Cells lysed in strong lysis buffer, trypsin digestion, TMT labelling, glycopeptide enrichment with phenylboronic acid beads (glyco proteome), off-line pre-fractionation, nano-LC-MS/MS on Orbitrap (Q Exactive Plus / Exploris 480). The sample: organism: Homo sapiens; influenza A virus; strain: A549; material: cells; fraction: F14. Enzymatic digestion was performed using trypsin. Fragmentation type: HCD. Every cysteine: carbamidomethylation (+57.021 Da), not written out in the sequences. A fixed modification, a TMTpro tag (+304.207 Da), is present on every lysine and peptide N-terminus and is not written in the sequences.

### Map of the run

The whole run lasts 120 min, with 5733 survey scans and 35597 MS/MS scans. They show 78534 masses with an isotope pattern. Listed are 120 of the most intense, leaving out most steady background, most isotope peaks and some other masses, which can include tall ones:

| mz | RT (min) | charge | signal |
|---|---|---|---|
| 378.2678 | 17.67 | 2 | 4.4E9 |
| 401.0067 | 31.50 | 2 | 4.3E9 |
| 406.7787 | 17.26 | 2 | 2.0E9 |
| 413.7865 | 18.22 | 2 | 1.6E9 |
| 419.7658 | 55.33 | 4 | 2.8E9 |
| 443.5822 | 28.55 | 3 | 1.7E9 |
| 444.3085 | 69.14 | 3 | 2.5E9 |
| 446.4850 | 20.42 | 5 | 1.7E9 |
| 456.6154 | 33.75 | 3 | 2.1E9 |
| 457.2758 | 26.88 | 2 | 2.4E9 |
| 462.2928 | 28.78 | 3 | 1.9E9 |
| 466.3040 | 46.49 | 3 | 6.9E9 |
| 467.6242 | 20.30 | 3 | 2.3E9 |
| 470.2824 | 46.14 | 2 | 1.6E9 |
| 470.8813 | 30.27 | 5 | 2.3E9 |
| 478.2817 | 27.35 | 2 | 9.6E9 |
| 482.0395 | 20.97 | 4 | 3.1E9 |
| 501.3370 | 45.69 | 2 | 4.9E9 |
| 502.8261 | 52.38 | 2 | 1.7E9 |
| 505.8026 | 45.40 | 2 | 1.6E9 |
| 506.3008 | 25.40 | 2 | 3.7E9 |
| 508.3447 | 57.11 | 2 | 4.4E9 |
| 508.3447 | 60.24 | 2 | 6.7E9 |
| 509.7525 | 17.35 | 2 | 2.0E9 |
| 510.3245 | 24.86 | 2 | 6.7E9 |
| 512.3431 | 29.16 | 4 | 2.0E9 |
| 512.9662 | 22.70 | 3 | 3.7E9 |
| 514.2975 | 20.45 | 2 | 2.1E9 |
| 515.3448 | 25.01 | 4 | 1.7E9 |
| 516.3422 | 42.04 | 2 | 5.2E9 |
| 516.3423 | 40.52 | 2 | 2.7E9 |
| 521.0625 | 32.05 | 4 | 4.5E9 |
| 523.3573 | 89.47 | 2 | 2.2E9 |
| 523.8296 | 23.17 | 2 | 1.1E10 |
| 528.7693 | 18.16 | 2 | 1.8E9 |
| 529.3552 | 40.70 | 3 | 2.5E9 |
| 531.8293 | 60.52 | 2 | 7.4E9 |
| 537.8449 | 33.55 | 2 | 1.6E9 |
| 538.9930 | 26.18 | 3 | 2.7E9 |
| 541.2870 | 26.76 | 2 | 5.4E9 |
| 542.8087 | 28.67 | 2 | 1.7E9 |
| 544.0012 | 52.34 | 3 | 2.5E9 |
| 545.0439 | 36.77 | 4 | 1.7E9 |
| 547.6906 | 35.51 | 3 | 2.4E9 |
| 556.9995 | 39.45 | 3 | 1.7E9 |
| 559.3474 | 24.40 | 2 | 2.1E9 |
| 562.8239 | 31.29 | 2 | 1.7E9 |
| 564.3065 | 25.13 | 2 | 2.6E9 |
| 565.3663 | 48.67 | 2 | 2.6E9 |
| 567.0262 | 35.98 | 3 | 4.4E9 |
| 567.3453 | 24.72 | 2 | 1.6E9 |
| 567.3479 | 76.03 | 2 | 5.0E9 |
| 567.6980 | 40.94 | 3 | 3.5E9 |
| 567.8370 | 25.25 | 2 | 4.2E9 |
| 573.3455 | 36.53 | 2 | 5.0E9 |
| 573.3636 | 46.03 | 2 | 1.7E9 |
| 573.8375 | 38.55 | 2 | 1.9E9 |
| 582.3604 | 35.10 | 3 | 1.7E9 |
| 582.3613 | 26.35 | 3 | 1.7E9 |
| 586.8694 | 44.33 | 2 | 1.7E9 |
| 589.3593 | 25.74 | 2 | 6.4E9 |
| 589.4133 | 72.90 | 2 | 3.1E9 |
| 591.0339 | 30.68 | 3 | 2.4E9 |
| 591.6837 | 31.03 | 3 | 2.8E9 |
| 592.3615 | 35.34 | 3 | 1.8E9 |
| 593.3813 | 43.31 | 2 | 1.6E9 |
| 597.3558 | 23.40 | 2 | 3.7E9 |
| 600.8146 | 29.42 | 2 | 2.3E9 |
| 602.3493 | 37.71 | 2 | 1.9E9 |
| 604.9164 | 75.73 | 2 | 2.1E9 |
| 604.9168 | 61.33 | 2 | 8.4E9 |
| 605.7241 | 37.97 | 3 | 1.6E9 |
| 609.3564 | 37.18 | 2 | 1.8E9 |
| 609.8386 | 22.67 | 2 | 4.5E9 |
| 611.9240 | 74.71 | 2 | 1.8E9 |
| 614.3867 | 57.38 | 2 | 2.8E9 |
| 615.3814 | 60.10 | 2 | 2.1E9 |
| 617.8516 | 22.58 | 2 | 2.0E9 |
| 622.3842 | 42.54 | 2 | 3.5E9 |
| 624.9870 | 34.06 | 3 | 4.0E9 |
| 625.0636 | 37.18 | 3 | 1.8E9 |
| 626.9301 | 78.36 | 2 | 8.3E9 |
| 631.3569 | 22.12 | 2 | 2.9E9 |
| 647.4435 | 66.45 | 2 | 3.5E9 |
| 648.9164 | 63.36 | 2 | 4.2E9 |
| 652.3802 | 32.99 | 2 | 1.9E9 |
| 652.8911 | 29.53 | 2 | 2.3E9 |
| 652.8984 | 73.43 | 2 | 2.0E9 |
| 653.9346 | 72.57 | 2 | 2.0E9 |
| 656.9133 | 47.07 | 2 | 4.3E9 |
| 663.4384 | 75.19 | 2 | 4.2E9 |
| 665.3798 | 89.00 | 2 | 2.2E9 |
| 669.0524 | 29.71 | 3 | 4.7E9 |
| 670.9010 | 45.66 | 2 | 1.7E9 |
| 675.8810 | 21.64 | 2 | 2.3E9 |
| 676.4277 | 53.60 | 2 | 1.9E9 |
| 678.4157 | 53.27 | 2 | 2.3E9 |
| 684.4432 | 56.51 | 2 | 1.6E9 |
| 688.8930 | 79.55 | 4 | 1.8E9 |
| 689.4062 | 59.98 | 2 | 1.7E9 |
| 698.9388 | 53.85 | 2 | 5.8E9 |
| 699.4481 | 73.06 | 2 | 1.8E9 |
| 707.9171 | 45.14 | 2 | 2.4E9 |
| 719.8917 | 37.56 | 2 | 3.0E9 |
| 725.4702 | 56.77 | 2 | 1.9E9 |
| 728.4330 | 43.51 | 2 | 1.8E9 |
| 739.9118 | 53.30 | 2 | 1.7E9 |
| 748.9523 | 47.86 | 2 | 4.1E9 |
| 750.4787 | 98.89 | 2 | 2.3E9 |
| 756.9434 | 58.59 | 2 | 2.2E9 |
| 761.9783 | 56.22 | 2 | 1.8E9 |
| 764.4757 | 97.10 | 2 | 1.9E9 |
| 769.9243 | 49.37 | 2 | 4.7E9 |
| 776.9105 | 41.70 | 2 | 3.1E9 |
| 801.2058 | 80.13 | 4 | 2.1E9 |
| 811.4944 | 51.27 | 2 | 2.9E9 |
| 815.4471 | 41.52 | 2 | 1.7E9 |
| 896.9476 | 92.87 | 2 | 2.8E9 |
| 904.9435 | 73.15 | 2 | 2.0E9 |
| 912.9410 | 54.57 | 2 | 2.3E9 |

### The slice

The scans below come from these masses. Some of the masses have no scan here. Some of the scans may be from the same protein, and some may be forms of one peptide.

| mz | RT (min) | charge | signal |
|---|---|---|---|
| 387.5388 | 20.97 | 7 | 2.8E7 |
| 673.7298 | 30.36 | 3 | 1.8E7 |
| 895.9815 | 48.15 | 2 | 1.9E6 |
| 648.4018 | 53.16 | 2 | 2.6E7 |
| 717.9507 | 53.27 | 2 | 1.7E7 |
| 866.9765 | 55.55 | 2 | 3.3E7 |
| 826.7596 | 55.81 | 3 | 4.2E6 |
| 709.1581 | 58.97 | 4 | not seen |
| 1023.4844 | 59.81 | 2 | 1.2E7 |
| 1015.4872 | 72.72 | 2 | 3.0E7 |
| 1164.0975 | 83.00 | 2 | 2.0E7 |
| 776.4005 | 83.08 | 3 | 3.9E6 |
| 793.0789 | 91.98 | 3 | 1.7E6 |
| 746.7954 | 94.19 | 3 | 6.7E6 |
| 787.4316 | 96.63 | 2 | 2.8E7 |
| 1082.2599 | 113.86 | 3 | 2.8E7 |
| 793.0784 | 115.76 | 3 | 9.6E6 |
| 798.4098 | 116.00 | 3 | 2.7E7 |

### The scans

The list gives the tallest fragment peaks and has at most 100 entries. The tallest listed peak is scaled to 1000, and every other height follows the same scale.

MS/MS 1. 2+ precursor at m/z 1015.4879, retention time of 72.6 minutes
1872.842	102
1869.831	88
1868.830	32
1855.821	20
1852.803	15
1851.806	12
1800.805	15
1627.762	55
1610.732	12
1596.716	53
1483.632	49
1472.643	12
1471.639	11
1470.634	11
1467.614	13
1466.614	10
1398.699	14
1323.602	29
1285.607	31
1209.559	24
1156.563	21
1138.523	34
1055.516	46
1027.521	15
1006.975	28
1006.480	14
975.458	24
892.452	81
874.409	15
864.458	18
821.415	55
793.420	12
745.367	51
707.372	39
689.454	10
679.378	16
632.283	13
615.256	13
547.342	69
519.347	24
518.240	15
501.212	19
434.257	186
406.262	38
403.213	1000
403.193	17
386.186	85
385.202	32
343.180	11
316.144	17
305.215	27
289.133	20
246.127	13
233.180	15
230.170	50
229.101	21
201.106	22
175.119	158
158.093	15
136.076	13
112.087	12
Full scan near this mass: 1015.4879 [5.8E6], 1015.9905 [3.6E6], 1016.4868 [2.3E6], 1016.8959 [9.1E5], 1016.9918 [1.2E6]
Assignment: EICNAYTELNDPMR
Posterior probability: 99%
Annotation: 112.087 Imm-R-NH3, 136.076 Imm-Y, 158.093 y(1)-NH3, 175.119 y(1), 201.106 internal-PM-CO, 229.101 internal-PM, 289.133 y(2)-NH3, 305.215 tag ion, 385.202 y(3)-H2O, 386.186 y(3)-NH3, 403.213 y(3), 406.262 a(1), 434.257 b(1), 501.212 y(4)-NH3, 518.240 y(4), 519.347 a(2), 547.342 b(2), 615.256 y(5)-NH3, 632.283 y(5), 679.378 a(3), 707.372 b(3), 745.367 y(6), 793.420 a(4), 821.415 b(4), 864.458 a(5), 874.409 y(7), 892.452 b(5), 975.458 y(8), 1006.480 prec-H2O^2, 1006.975 prec-NH3^2, 1027.521 a(6), 1055.516 b(6), 1138.523 y(9), 1156.563 b(7), 1209.559 y(10), 1285.607 b(8), 1323.602 y(11), 1398.699 b(9), 1466.614 y(12)-NH3, 1467.614 y(12)-NH3 13C, 1483.632 y(12), 1596.716 y(13), 1610.732 b(11)-NH3, 1627.762 b(11)

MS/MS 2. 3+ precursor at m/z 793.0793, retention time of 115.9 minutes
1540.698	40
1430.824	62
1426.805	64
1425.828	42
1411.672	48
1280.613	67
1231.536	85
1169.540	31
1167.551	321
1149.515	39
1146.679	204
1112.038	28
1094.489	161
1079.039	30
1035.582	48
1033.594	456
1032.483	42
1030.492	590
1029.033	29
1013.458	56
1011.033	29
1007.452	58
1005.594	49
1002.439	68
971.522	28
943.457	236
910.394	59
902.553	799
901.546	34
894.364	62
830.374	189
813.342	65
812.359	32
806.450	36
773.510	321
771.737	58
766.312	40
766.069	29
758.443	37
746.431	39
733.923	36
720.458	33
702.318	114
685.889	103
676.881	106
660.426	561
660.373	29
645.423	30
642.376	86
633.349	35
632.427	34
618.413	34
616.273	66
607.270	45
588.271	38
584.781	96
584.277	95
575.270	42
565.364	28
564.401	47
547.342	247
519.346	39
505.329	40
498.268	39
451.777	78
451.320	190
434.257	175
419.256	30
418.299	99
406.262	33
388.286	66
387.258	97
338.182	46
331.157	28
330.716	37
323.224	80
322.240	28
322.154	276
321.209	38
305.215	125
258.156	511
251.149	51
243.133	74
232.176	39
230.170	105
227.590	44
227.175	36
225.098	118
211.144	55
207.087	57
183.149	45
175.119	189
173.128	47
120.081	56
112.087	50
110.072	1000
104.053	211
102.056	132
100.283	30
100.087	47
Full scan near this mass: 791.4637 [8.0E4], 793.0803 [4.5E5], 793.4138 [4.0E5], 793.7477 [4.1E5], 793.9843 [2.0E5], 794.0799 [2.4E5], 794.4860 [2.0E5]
Assignment: EILLEMIHSIQNSQDM[+15.9949]R
Posterior probability: 99%
Annotation: 102.056 Imm-E, 104.053 Imm-M, 110.072 Imm-H, 112.087 Imm-R-NH3, 175.119 y(1), 207.087 internal-HS-H2O, 225.098 internal-HS, 227.175 internal-IL, 243.133 internal-LE, 251.149 internal-IH, 258.156 y(2)-CH4SO, 305.215 tag ion, 322.154 y(2), 338.182 internal-IHS, 406.262 a(1), 434.257 b(1), 519.346 a(2), 547.342 b(2), 584.277 y(10)-CH4SO^2, 584.781 y(10)-CH4SO^2 13C, 588.271 y(5)-CH4SO, 607.270 y(10)-H2O^2, 616.273 y(10)^2, 632.427 a(3), 642.376 b(8)^2, 660.426 b(3), 676.881 b(9)-H2O^2, 685.889 b(9)^2, 702.318 y(6)-CH4SO, 766.312 y(6), 773.510 b(4), 830.374 y(7)-CH4SO, 902.553 b(5), 943.457 y(8)-CH4SO, 1005.594 a(6), 1007.452 y(8), 1030.492 y(9)-CH4SO, 1033.594 b(6), 1094.489 y(9), 1146.679 b(7), 1167.551 y(10)-CH4SO, 1411.672 y(12)-CH4SO

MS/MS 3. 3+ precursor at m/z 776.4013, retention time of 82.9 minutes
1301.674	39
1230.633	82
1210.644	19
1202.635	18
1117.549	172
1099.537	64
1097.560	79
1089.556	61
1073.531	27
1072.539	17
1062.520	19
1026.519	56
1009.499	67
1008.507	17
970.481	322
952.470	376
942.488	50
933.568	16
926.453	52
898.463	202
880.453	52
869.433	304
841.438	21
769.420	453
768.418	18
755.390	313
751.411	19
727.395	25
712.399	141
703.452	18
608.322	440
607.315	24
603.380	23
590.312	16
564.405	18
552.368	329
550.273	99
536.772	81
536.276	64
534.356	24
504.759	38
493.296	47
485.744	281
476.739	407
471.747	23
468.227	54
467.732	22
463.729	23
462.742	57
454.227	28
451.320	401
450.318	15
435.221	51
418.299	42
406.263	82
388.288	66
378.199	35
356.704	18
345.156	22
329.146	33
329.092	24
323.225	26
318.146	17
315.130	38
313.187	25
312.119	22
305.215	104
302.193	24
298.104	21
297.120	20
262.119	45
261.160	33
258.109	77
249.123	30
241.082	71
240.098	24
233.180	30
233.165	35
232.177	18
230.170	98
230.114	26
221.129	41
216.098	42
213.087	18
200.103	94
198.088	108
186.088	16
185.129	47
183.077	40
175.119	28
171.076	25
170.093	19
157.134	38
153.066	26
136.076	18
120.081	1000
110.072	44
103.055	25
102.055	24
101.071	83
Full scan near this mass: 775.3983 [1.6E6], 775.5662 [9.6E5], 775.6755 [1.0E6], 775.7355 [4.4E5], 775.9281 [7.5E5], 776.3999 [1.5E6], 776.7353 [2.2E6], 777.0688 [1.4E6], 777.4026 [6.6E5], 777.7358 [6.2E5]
Assignment: TSDFNTFLAQEGCTK
Posterior probability: 99%
Annotation: 101.071 Imm-Q, 102.055 Imm-E, 120.081 Imm-F, 157.134 internal-LA-CO, 185.129 internal-LA, 198.088 internal-NT-H2O, 200.103 internal-AQ, 216.098 internal-NT, 221.129 internal-TF-CO, 230.114 internal-QE-CO, 233.165 internal-FL-CO, 240.098 internal-QE-H2O, 249.123 internal-TF, 258.109 internal-QE, 261.160 internal-FL, 262.119 internal-FN, 297.120 internal-QEG-H2O, 305.215 tag ion, 313.187 internal-LAQ, 315.130 internal-QEG, 329.146 internal-AQE, 356.704 y(3)^2, 406.263 b(1), 451.320 y(1), 493.296 b(2), 504.759 y(6)-H2O^2, 534.356 y(2)-H2O, 552.368 y(2), 590.312 b(3)-H2O, 608.322 b(3), 712.399 y(3), 727.395 a(4), 751.411 y(4)-H2O, 755.390 b(4), 769.420 y(4), 841.438 a(5), 869.433 b(5), 880.453 y(5)-H2O, 898.463 y(5), 942.488 a(6), 952.470 b(6)-H2O, 970.481 b(6), 1008.507 y(6)-H2O, 1009.499 y(6)-NH3, 1026.519 y(6), 1089.556 a(7), 1097.560 y(7), 1099.537 b(7)-H2O, 1117.549 b(7), 1202.635 a(8), 1210.644 y(8), 1230.633 b(8), 1301.674 b(9)

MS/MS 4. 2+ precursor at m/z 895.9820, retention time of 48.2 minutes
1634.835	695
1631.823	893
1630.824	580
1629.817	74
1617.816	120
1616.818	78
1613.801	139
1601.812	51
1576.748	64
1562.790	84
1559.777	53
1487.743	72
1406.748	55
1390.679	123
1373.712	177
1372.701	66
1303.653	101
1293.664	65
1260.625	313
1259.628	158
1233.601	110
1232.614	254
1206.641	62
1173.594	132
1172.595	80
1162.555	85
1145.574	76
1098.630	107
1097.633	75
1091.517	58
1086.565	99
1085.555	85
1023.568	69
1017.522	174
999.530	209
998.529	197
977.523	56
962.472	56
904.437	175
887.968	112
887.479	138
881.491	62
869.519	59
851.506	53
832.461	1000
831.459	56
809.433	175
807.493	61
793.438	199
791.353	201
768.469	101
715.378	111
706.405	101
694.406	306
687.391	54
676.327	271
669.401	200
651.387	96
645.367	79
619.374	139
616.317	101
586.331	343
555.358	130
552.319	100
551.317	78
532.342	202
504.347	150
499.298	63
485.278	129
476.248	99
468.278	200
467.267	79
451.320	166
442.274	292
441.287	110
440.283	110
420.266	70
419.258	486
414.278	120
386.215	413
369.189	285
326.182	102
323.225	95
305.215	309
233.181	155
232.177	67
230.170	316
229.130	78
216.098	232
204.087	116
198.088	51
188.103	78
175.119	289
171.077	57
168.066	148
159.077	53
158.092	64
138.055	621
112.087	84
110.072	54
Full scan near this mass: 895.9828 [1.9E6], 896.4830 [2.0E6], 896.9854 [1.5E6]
Assignment: NISSSPSVESLPGGR
Posterior probability: 99%
Annotation: 112.087 Imm-R-NH3, 158.092 y(1)-NH3, 175.119 y(1), 305.215 tag ion, 369.189 y(4)-NH3, 386.215 y(4), 419.258 b(1), 499.298 y(5), 504.347 a(2), 532.342 b(2), 586.331 y(6), 619.374 b(3), 706.405 b(4), 715.378 y(7), 793.438 b(5), 977.523 b(7), 998.529 y(10), 999.530 y(10) 13C, 1085.555 y(11), 1086.565 y(11) 13C, 1172.595 y(12), 1259.628 y(13), 1372.701 y(14)

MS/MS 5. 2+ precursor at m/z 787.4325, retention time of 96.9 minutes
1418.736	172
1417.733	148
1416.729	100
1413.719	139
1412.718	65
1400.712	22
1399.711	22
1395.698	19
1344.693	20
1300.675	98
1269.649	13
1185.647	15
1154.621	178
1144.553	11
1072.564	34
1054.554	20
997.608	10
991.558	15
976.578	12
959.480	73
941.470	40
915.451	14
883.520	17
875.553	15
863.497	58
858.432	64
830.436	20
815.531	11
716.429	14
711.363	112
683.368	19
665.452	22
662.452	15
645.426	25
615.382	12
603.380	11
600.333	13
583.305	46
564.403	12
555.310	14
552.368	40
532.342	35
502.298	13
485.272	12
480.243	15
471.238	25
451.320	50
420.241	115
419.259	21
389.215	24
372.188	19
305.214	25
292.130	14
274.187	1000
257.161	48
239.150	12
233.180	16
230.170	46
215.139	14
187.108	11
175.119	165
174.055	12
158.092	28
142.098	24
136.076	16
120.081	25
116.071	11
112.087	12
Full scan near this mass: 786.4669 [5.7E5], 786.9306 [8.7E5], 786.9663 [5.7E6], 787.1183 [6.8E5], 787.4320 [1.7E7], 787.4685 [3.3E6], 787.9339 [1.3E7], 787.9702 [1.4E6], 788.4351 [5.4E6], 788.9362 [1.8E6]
Assignment: DYQFTILDVR
Posterior probability: 99%
Annotation: 112.087 Imm-R-NH3, 120.081 Imm-F, 136.076 Imm-Y, 158.092 y(1)-NH3, 175.119 y(1), 215.139 internal-TI, 257.161 y(2)-NH3, 274.187 y(2), 292.130 internal-YQ, 305.214 tag ion, 372.188 y(3)-NH3, 389.215 y(3), 420.241 b(1), 485.272 y(4)-NH3, 502.298 y(4), 555.310 a(2), 583.305 b(2), 615.382 y(5), 683.368 a(3), 711.363 b(3), 716.429 y(6), 830.436 a(4), 858.432 b(4), 863.497 y(7), 941.470 b(5)-H2O, 959.480 b(5), 991.558 y(8), 1054.554 b(6)-H2O, 1072.564 b(6), 1154.621 y(9), 1185.647 b(7), 1300.675 b(8)

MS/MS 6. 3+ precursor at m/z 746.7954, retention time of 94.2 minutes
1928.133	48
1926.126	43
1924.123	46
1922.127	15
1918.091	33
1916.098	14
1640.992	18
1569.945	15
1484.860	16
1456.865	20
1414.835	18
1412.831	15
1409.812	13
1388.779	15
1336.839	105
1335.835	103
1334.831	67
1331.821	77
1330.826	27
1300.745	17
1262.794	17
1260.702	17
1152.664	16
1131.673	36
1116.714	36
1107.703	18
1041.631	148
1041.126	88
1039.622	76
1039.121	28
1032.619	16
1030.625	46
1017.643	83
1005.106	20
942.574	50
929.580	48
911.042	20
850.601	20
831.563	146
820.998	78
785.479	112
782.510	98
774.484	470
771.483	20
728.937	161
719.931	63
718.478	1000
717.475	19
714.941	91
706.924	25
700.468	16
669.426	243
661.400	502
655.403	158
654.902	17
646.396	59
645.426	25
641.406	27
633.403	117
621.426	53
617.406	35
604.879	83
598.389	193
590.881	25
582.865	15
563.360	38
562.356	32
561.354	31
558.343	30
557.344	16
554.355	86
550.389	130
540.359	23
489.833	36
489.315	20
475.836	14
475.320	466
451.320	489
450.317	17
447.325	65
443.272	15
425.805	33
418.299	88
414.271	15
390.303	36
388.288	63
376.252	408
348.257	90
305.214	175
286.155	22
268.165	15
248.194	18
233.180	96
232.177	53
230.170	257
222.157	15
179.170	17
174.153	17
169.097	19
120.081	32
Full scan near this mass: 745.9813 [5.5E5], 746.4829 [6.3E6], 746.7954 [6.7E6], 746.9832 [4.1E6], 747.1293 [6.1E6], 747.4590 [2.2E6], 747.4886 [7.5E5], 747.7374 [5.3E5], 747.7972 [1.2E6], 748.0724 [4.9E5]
Assignment: LKQETTFLAFK
Posterior probability: 99%
Annotation: 120.081 Imm-F, 305.214 tag ion, 390.303 a(1), 418.299 b(1), 425.805 b(2)^2, 451.320 y(1), 489.833 b(3)^2, 554.355 b(4)^2, 598.389 y(2), 604.879 b(5)^2, 646.396 b(6)-H2O^2, 655.403 b(6)^2, 669.426 y(3), 719.931 b(7)-H2O^2, 728.937 b(7)^2, 782.510 y(4), 785.479 b(8)^2, 820.998 b(9)^2, 850.601 b(2), 911.042 y(10)^2, 929.580 y(5), 1030.625 y(6), 1107.703 b(4), 1131.673 y(7), 1388.779 y(9), 1456.865 b(7), 1569.945 b(8), 1640.992 b(9)

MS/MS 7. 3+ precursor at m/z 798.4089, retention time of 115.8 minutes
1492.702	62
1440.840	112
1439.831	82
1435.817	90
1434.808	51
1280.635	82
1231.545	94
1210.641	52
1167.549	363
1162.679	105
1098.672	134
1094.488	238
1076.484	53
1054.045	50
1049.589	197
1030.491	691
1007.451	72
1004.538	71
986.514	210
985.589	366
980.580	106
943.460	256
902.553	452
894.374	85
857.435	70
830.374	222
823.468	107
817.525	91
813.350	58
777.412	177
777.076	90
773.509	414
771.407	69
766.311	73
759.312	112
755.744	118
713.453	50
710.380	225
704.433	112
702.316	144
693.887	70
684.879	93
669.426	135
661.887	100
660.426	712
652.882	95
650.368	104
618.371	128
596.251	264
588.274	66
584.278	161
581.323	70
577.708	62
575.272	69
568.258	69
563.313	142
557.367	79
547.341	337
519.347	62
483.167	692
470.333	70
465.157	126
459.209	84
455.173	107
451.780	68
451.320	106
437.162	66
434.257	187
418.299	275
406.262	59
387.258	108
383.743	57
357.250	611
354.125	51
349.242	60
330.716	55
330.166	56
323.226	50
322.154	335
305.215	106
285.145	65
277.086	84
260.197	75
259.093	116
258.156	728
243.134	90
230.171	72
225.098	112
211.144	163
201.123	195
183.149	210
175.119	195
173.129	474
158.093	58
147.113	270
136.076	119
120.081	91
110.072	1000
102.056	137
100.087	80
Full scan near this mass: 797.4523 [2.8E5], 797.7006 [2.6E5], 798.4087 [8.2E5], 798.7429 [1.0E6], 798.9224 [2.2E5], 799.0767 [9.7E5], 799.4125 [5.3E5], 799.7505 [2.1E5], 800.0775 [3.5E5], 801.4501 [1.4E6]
Compared with scan 2, the neutral mass is about 15.99 Da heavier. Recurring here: scan 2's b(3), b(4), b(5), y(1), y(2), y(6), y(8) and y(9). Moved by the same mass, divided by the ion's charge: that scan's b(6) to 1049.589, b(7) to 1162.679, b(8)^2 to 650.368, b(9)^2 to 693.887.
Assignment: EILLEM[+15.9949]IHSIQNSQDM[+15.9949]R
Posterior probability: 99%
Annotation: 102.056 Imm-E, 110.072 Imm-H, 158.093 y(1)-NH3, 175.119 y(1), 258.156 y(2)-CH4SO, 305.215 tag ion, 322.154 y(2), 406.262 a(1), 434.257 b(1), 519.347 a(2), 547.341 b(2), 588.274 y(5)-CH4SO, 650.368 b(8)^2, 660.426 b(3), 684.879 b(9)-H2O^2, 693.887 b(9)^2, 702.316 y(6)-CH4SO, 766.311 y(6), 773.509 b(4), 777.076 prec-CH4SO^3, 777.412 prec-CH4SO^3 13C, 830.374 y(7)-CH4SO, 894.374 y(7), 902.553 b(5), 943.460 y(8)-CH4SO, 985.589 b(6)-CH4SO, 1007.451 y(8), 1030.491 y(9)-CH4SO, 1049.589 b(6), 1076.484 y(9)-H2O, 1094.488 y(9), 1098.672 b(7)-CH4SO, 1162.679 b(7), 1167.549 y(10)-CH4SO, 1231.545 y(10), 1280.635 y(11)-CH4SO

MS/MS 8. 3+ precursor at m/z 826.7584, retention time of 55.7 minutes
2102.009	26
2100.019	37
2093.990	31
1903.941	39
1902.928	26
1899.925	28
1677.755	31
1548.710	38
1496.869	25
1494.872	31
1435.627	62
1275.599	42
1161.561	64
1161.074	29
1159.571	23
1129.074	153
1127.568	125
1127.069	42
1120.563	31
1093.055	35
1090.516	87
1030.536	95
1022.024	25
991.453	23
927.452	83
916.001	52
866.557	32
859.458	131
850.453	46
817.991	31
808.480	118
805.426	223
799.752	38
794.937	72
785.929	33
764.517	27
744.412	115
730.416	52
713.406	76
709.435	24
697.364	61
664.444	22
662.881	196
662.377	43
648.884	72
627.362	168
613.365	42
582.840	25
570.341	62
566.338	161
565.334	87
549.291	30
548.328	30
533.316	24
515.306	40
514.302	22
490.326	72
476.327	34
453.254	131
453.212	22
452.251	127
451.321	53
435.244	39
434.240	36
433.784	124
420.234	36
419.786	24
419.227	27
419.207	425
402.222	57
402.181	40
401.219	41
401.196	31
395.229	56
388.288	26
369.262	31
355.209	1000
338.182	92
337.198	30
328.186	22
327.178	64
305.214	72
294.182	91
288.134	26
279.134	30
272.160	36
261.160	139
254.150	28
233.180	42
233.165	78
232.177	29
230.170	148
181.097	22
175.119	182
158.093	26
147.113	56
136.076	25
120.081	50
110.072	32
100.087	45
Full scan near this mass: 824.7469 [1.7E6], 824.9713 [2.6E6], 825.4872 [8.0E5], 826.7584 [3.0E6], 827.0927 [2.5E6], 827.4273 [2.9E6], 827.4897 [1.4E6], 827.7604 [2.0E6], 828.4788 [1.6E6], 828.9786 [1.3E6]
Assignment: KEICNAYTELNDPM[+15.9949]R
Posterior probability: 99%
Annotation: 136.076 Imm-Y, 158.093 y(1)-NH3, 175.119 y(1), 305.214 tag ion, 355.209 y(3)-CH4SO, 369.262 b(1)^2, 401.196 y(3)-H2O, 402.181 y(3)-NH3, 419.207 y(3), 433.784 b(2)^2, 490.326 b(3)^2, 570.341 b(4)^2, 627.362 b(5)^2, 662.881 b(6)^2, 697.364 y(6)-CH4SO, 744.412 b(7)^2, 785.929 b(8)-H2O^2, 794.937 b(8)^2, 805.426 prec-CH4SO^3, 850.453 b(9)-H2O^2, 859.458 b(9)^2, 866.557 b(2), 916.001 b(10)^2, 927.452 y(8)-CH4SO, 991.453 y(8), 1022.024 b(12)-NH3^2, 1030.536 b(12)^2, 1090.516 y(9)-CH4SO, 1161.561 y(10)-CH4SO, 1275.599 y(11)-CH4SO, 1435.627 y(12)-CH4SO, 1548.710 y(13)-CH4SO, 1677.755 y(14)-CH4SO

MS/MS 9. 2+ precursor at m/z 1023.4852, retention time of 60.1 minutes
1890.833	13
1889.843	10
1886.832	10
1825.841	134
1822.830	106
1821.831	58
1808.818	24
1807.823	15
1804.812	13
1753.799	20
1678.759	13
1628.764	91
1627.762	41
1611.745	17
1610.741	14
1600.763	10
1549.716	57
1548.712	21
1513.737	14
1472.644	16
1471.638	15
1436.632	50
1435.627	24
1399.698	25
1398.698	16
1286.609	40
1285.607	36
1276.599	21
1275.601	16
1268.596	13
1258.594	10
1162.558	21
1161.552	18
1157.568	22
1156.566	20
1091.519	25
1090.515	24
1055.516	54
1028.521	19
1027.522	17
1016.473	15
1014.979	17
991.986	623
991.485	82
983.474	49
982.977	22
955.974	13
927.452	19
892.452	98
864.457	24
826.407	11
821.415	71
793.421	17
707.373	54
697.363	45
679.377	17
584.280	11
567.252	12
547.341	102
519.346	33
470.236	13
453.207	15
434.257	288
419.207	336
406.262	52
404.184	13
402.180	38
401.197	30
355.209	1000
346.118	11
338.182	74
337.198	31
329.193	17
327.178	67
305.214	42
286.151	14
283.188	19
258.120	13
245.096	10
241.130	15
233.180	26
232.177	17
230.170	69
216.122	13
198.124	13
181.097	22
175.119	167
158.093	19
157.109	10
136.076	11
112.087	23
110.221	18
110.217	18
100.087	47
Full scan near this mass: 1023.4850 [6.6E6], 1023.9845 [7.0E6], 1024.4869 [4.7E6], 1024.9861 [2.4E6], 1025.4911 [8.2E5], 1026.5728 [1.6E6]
Against scan 1, the neutral mass is about 15.99 Da heavier. Recurring here: scan 1's b(4), b(5), b(6), b(7), b(8), b(9), b(11) and y(1). Shifted by that mass: scan 1's y(3) to 419.207.
Assignment: EICNAYTELNDPM[+15.9949]R
Posterior probability: 99%
Annotation: 112.087 Imm-R-NH3, 136.076 Imm-Y, 157.109 y(1)-H2O, 158.093 y(1)-NH3, 175.119 y(1), 305.214 tag ion, 346.118 internal-CNA, 355.209 y(3)-CH4SO, 401.197 y(3)-H2O, 402.180 y(3)-NH3, 406.262 a(1), 419.207 y(3), 434.257 b(1), 470.236 y(4)-CH4SO, 519.346 a(2), 547.341 b(2), 584.280 y(5)-CH4SO, 679.377 a(3), 697.363 y(6)-CH4SO, 707.373 b(3), 793.421 a(4), 821.415 b(4), 826.407 y(7)-CH4SO, 864.457 a(5), 892.452 b(5), 927.452 y(8)-CH4SO, 991.485 prec-CH4SO^2, 1014.979 prec-NH3^2, 1027.522 a(6), 1028.521 a(6) 13C, 1055.516 b(6), 1090.515 y(9)-CH4SO, 1091.519 y(9)-CH4SO 13C, 1156.566 b(7), 1157.568 b(7) 13C, 1161.552 y(10)-CH4SO, 1162.558 y(10)-CH4SO 13C, 1275.601 y(11)-CH4SO, 1276.599 y(11)-CH4SO 13C, 1285.607 b(8), 1286.609 b(8) 13C, 1398.698 b(9), 1399.698 b(9) 13C, 1435.627 y(12)-CH4SO, 1548.712 y(13)-CH4SO, 1610.741 b(11)-NH3, 1611.745 b(11)-NH3 13C, 1627.762 b(11)

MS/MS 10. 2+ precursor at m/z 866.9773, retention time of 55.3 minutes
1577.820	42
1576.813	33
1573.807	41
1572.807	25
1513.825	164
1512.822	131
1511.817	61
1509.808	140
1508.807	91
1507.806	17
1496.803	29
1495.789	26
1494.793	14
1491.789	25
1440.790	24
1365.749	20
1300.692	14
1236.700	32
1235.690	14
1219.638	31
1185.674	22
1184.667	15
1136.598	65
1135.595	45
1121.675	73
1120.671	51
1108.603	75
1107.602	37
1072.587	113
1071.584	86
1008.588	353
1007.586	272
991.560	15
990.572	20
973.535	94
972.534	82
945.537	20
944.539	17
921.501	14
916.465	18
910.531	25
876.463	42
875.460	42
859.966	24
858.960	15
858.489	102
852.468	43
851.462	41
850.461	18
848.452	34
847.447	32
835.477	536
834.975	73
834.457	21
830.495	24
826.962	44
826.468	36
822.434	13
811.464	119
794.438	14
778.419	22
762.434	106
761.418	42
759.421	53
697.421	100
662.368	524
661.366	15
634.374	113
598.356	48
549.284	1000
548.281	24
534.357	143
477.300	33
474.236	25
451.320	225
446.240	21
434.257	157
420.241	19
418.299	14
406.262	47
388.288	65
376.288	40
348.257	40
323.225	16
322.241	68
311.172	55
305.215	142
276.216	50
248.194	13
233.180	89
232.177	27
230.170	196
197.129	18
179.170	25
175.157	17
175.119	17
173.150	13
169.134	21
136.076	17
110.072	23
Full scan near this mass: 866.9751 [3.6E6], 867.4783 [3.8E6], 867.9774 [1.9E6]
Assignment: EDIPVNYM[+15.9949]K
Posterior probability: 99%
Annotation: 136.076 Imm-Y, 305.215 tag ion, 311.172 internal-PVN, 406.262 a(1), 434.257 b(1), 451.320 y(1), 474.236 internal-PVNY, 534.357 y(2)-CH4SO, 549.284 b(2), 598.356 y(2), 634.374 a(3), 662.368 b(3), 697.421 y(3)-CH4SO, 759.421 b(4), 761.418 y(3), 811.464 y(4)-CH4SO, 830.495 a(5), 834.975 prec-CH4SO^2, 858.489 b(5), 875.460 y(4), 876.463 y(4) 13C, 910.531 y(5)-CH4SO, 944.539 a(6), 945.537 a(6) 13C, 972.534 b(6), 973.535 b(6) 13C, 1007.586 y(6)-CH4SO, 1071.584 y(6), 1072.587 y(6) 13C, 1107.602 a(7), 1120.671 y(7)-CH4SO, 1135.595 b(7), 1184.667 y(7), 1235.690 y(8)-CH4SO

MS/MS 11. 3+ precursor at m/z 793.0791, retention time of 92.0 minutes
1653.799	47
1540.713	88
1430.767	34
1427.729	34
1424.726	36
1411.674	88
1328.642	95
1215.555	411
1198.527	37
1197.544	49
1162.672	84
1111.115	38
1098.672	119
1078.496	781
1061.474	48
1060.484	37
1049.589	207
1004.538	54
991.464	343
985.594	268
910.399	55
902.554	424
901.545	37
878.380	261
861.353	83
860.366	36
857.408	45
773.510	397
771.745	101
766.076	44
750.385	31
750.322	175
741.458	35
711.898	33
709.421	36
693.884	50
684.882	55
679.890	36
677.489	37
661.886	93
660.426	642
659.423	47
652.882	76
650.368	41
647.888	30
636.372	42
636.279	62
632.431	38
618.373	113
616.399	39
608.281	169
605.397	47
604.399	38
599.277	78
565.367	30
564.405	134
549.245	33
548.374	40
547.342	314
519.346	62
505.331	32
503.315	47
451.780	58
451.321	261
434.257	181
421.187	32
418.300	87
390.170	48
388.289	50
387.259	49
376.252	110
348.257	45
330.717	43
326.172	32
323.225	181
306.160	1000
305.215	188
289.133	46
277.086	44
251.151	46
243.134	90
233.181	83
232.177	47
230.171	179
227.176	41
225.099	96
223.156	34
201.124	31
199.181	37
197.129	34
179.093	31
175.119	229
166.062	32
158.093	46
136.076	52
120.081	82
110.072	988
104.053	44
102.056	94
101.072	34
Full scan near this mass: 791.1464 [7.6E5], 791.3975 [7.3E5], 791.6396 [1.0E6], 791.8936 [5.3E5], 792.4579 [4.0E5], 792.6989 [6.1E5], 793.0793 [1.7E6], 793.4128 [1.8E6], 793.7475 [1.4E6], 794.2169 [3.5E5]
The same precursor as scan 2, but 24 min earlier. A modification may sit on another residue here, which would move the fragments between the two sites. The peaks in common include that scan's b(1), b(2), b(3), b(4), b(5) and y(1).
Assignment: EILLEM[+15.9949]IHSIQNSQDMR
Posterior probability: 99%
Annotation: 101.072 Imm-Q, 102.056 Imm-E, 104.053 Imm-M, 110.072 Imm-H, 158.093 y(1)-NH3, 175.119 y(1), 199.181 internal-IL-CO, 201.124 internal-SI, 223.156 internal-IH-CO, 225.099 internal-HS, 227.176 internal-IL, 243.134 internal-LE, 251.151 internal-IH, 277.086 internal-EM[+15.9949], 289.133 y(2)-NH3, 305.215 tag ion, 306.160 y(2), 390.170 internal-LEM[+15.9949], 421.187 y(3), 434.257 b(1), 519.346 a(2), 547.342 b(2), 549.245 y(4), 599.277 y(10)-H2O^2, 608.281 y(10)^2, 632.431 a(3), 636.279 y(5), 650.368 b(8)^2, 660.426 b(3), 684.882 b(9)-H2O^2, 693.884 b(9)^2, 750.322 y(6), 771.745 prec-CH4SO^3, 773.510 b(4), 860.366 y(7)-H2O, 861.353 y(7)-NH3, 878.380 y(7), 902.554 b(5), 985.594 b(6)-CH4SO, 991.464 y(8), 1049.589 b(6), 1060.484 y(9)-H2O, 1061.474 y(9)-NH3, 1078.496 y(9), 1098.672 b(7)-CH4SO, 1162.672 b(7), 1197.544 y(10)-H2O, 1198.527 y(10)-NH3, 1215.555 y(10), 1328.642 y(11), 1411.674 y(12)-CH4SO, 1540.713 y(13)-CH4SO, 1653.799 y(14)-CH4SO

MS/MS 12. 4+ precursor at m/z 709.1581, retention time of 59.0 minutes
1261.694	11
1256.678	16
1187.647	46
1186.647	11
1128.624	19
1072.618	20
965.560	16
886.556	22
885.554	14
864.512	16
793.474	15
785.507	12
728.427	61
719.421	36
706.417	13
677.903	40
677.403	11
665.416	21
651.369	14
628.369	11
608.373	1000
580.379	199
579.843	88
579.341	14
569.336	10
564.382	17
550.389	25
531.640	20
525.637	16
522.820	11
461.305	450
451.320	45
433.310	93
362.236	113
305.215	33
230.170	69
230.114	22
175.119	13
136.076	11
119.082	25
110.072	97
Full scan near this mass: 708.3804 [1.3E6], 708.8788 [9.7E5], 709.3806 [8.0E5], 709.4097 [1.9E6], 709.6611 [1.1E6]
Assignment: KGSYNPVTHIYTAQDVK
Posterior probability: 99%
Annotation: 110.072 Imm-H, 136.076 Imm-Y, 305.215 tag ion, 433.310 y(1)-H2O, 451.320 y(1), 522.820 b(4)^2, 531.640 b(9)^3, 550.389 y(2), 569.336 b(10)^3, 579.843 b(5)^2, 628.369 b(6)^2, 665.416 y(3), 677.903 b(7)^2, 719.421 b(8)-H2O^2, 728.427 b(8)^2, 793.474 y(4), 864.512 y(5), 965.560 y(6), 1128.624 y(7)

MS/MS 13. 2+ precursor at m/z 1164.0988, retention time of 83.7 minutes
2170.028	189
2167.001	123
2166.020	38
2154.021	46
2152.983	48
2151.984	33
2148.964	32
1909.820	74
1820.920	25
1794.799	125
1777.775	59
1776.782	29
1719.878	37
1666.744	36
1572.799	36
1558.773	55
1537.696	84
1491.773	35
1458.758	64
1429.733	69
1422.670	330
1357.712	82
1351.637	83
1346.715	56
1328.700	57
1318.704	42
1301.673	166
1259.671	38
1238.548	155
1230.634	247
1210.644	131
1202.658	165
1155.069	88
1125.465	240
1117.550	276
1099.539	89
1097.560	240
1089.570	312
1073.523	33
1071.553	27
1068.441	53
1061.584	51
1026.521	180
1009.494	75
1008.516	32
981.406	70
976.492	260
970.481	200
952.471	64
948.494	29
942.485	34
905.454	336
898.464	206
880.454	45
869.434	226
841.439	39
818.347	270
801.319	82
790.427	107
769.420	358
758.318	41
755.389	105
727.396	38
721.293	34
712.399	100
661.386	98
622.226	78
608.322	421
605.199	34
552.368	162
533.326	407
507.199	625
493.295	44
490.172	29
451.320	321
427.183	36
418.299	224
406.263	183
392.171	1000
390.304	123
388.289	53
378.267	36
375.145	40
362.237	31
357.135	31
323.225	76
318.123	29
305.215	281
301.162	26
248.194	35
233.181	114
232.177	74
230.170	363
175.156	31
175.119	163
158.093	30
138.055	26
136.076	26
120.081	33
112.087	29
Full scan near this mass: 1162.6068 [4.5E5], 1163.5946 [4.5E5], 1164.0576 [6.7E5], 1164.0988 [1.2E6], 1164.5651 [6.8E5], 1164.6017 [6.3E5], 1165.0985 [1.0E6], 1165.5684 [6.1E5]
The same neutral mass as scan 3, in a different charge state. The peaks in common include scan 3's y(1), y(2), y(3), y(4), y(5), y(6), y(7) and y(8).
Assignment: TSDFNTFLAQEGCTK
Posterior probability: 99%
Annotation: 120.081 Imm-F, 305.215 tag ion, 378.267 a(1), 406.263 b(1), 451.320 y(1), 493.295 b(2), 552.368 y(2), 608.322 b(3), 712.399 y(3), 727.396 a(4), 755.389 b(4), 769.420 y(4), 841.439 a(5), 869.434 b(5), 880.454 y(5)-H2O, 898.464 y(5), 942.485 a(6), 952.471 b(6)-H2O, 970.481 b(6), 1008.516 y(6)-H2O, 1009.494 y(6)-NH3, 1026.521 y(6), 1097.560 y(7), 1099.539 b(7)-H2O, 1117.550 b(7), 1210.644 y(8), 1230.634 b(8), 1301.673 b(9), 1357.712 y(9), 1429.733 b(10), 1458.758 y(10), 1558.773 b(11), 1572.799 y(11), 1719.878 y(12)

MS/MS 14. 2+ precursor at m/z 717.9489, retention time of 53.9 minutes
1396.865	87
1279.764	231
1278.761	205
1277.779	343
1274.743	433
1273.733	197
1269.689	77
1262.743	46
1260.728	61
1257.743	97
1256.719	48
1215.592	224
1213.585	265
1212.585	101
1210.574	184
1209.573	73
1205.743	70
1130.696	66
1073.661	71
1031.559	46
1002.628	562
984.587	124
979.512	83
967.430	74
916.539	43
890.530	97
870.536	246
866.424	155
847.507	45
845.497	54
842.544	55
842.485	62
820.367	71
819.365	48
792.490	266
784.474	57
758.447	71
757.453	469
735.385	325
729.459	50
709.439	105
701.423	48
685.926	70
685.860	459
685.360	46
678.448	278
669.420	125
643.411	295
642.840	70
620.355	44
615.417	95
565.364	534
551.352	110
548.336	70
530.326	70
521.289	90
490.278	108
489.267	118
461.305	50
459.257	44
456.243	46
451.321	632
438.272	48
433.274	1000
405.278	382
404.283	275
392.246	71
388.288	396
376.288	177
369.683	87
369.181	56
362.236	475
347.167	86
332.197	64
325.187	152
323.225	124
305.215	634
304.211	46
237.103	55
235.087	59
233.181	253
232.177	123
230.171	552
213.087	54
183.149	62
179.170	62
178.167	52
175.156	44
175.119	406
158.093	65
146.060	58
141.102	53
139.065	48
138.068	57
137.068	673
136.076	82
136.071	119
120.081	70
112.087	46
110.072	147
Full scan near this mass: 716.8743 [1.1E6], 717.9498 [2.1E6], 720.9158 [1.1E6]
Assignment: GAPLNINK
Posterior probability: 99%
Annotation: 305.215 tag ion, 325.187 internal-PLN, 362.236 b(1), 405.278 a(2), 433.274 b(2), 438.272 internal-PLNI, 451.321 y(1), 530.326 b(3), 548.336 y(2)-NH3, 565.364 y(2), 615.417 a(4), 643.411 b(4), 678.448 y(3), 709.439 prec-NH3^2, 729.459 a(5), 757.453 b(5), 792.490 y(4), 842.544 a(6), 870.536 b(6), 984.587 b(7), 1002.628 y(6), 1073.661 y(7)

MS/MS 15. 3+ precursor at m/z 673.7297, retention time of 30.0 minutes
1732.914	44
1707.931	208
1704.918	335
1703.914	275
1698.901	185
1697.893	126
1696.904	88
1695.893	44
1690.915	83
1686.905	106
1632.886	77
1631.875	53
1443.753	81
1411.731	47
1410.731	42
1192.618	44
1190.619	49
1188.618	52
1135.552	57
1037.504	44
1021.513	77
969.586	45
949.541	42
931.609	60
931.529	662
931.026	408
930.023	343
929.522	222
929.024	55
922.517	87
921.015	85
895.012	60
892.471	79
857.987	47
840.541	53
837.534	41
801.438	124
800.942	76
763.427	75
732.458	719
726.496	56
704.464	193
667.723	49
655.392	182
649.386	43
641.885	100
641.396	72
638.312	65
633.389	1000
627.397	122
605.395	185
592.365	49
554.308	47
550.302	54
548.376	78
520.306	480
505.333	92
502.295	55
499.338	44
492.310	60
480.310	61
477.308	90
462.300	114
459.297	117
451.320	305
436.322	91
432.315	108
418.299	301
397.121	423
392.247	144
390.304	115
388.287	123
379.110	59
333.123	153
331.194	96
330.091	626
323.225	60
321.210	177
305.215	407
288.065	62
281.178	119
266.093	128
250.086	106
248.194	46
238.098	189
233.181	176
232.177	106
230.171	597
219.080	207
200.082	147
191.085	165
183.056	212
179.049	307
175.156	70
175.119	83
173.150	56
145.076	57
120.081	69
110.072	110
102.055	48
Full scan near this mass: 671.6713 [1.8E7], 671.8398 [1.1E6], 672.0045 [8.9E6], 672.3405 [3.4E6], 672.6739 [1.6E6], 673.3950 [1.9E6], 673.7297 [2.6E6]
Assignment: LSSGNEENKK isolated at M+1
Posterior probability: 90%
Annotation: 102.055 Imm-E, 305.215 tag ion, 390.304 a(1), 418.299 b(1), 451.320 y(1), 499.338 y(3)^2, 505.333 b(2), 592.365 b(3), 649.386 b(4), 667.723 prec-NH3^3, 763.427 b(5), 800.942 y(9)^2, 801.438 y(9)^2 13C, 892.471 b(6), 1021.513 b(7), 1135.552 b(8)

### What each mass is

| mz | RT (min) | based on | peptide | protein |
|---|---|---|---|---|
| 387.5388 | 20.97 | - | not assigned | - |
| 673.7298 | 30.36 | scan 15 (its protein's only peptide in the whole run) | LSSGNEENKK isolated at M+1 | CHORDC1 (rests on one peptide) |
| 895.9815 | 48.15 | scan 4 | NISSSPSVESLPGGR | TBC1D5 |
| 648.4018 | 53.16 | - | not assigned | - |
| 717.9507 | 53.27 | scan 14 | GAPLNINK | TBC1D5 |
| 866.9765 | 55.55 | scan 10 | EDIPVNYM[+15.9949]K | HEXA |
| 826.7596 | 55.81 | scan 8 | KEICNAYTELNDPM[+15.9949]R | KARS1 |
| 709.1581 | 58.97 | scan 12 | KGSYNPVTHIYTAQDVK | HEXA |
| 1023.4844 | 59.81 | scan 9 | EICNAYTELNDPM[+15.9949]R | KARS1 |
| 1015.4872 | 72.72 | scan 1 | EICNAYTELNDPMR | KARS1 |
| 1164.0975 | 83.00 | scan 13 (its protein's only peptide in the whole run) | TSDFNTFLAQEGCTK | CHORDC1 (rests on one peptide) |
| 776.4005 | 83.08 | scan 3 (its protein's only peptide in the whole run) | TSDFNTFLAQEGCTK | CHORDC1 (rests on one peptide) |
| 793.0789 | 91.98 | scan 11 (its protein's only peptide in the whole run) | EILLEM[+15.9949]IHSIQNSQDMR | BAG2 (rests on one peptide) |
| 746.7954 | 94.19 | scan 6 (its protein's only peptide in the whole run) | LKQETTFLAFK | INTS12 (rests on one peptide) |
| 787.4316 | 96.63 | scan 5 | DYQFTILDVR | HCCS |
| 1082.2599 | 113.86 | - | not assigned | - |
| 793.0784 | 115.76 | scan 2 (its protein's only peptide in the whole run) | EILLEMIHSIQNSQDM[+15.9949]R | BAG2 (rests on one peptide) |
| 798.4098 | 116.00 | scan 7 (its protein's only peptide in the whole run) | EILLEM[+15.9949]IHSIQNSQDM[+15.9949]R | BAG2 (rests on one peptide) |

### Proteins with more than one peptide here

- Scans 1, 8 and 9: 2 peptides of Lysine--tRNA ligase (KARS1, Q15046). These scans cover residues 493-507 of its 597 residues.
- Scans 3, 13 and 15: 2 peptides of Cysteine and histidine-rich domain-containing protein 1 (CHORDC1, Q9UHD1). These scans cover residues 135-144 and 199-213 of its 332 residues.
- Scans 4 and 14: 2 peptides of TBC1 domain family member 5 (TBC1D5, Q92609). These scans cover residues 449-456 and 535-549 of its 795 residues.
- Scans 10 and 12: 2 peptides of Beta-hexosaminidase subunit alpha (HEXA, P06865). These scans cover residues 224-240 and 394-402 of its 529 residues.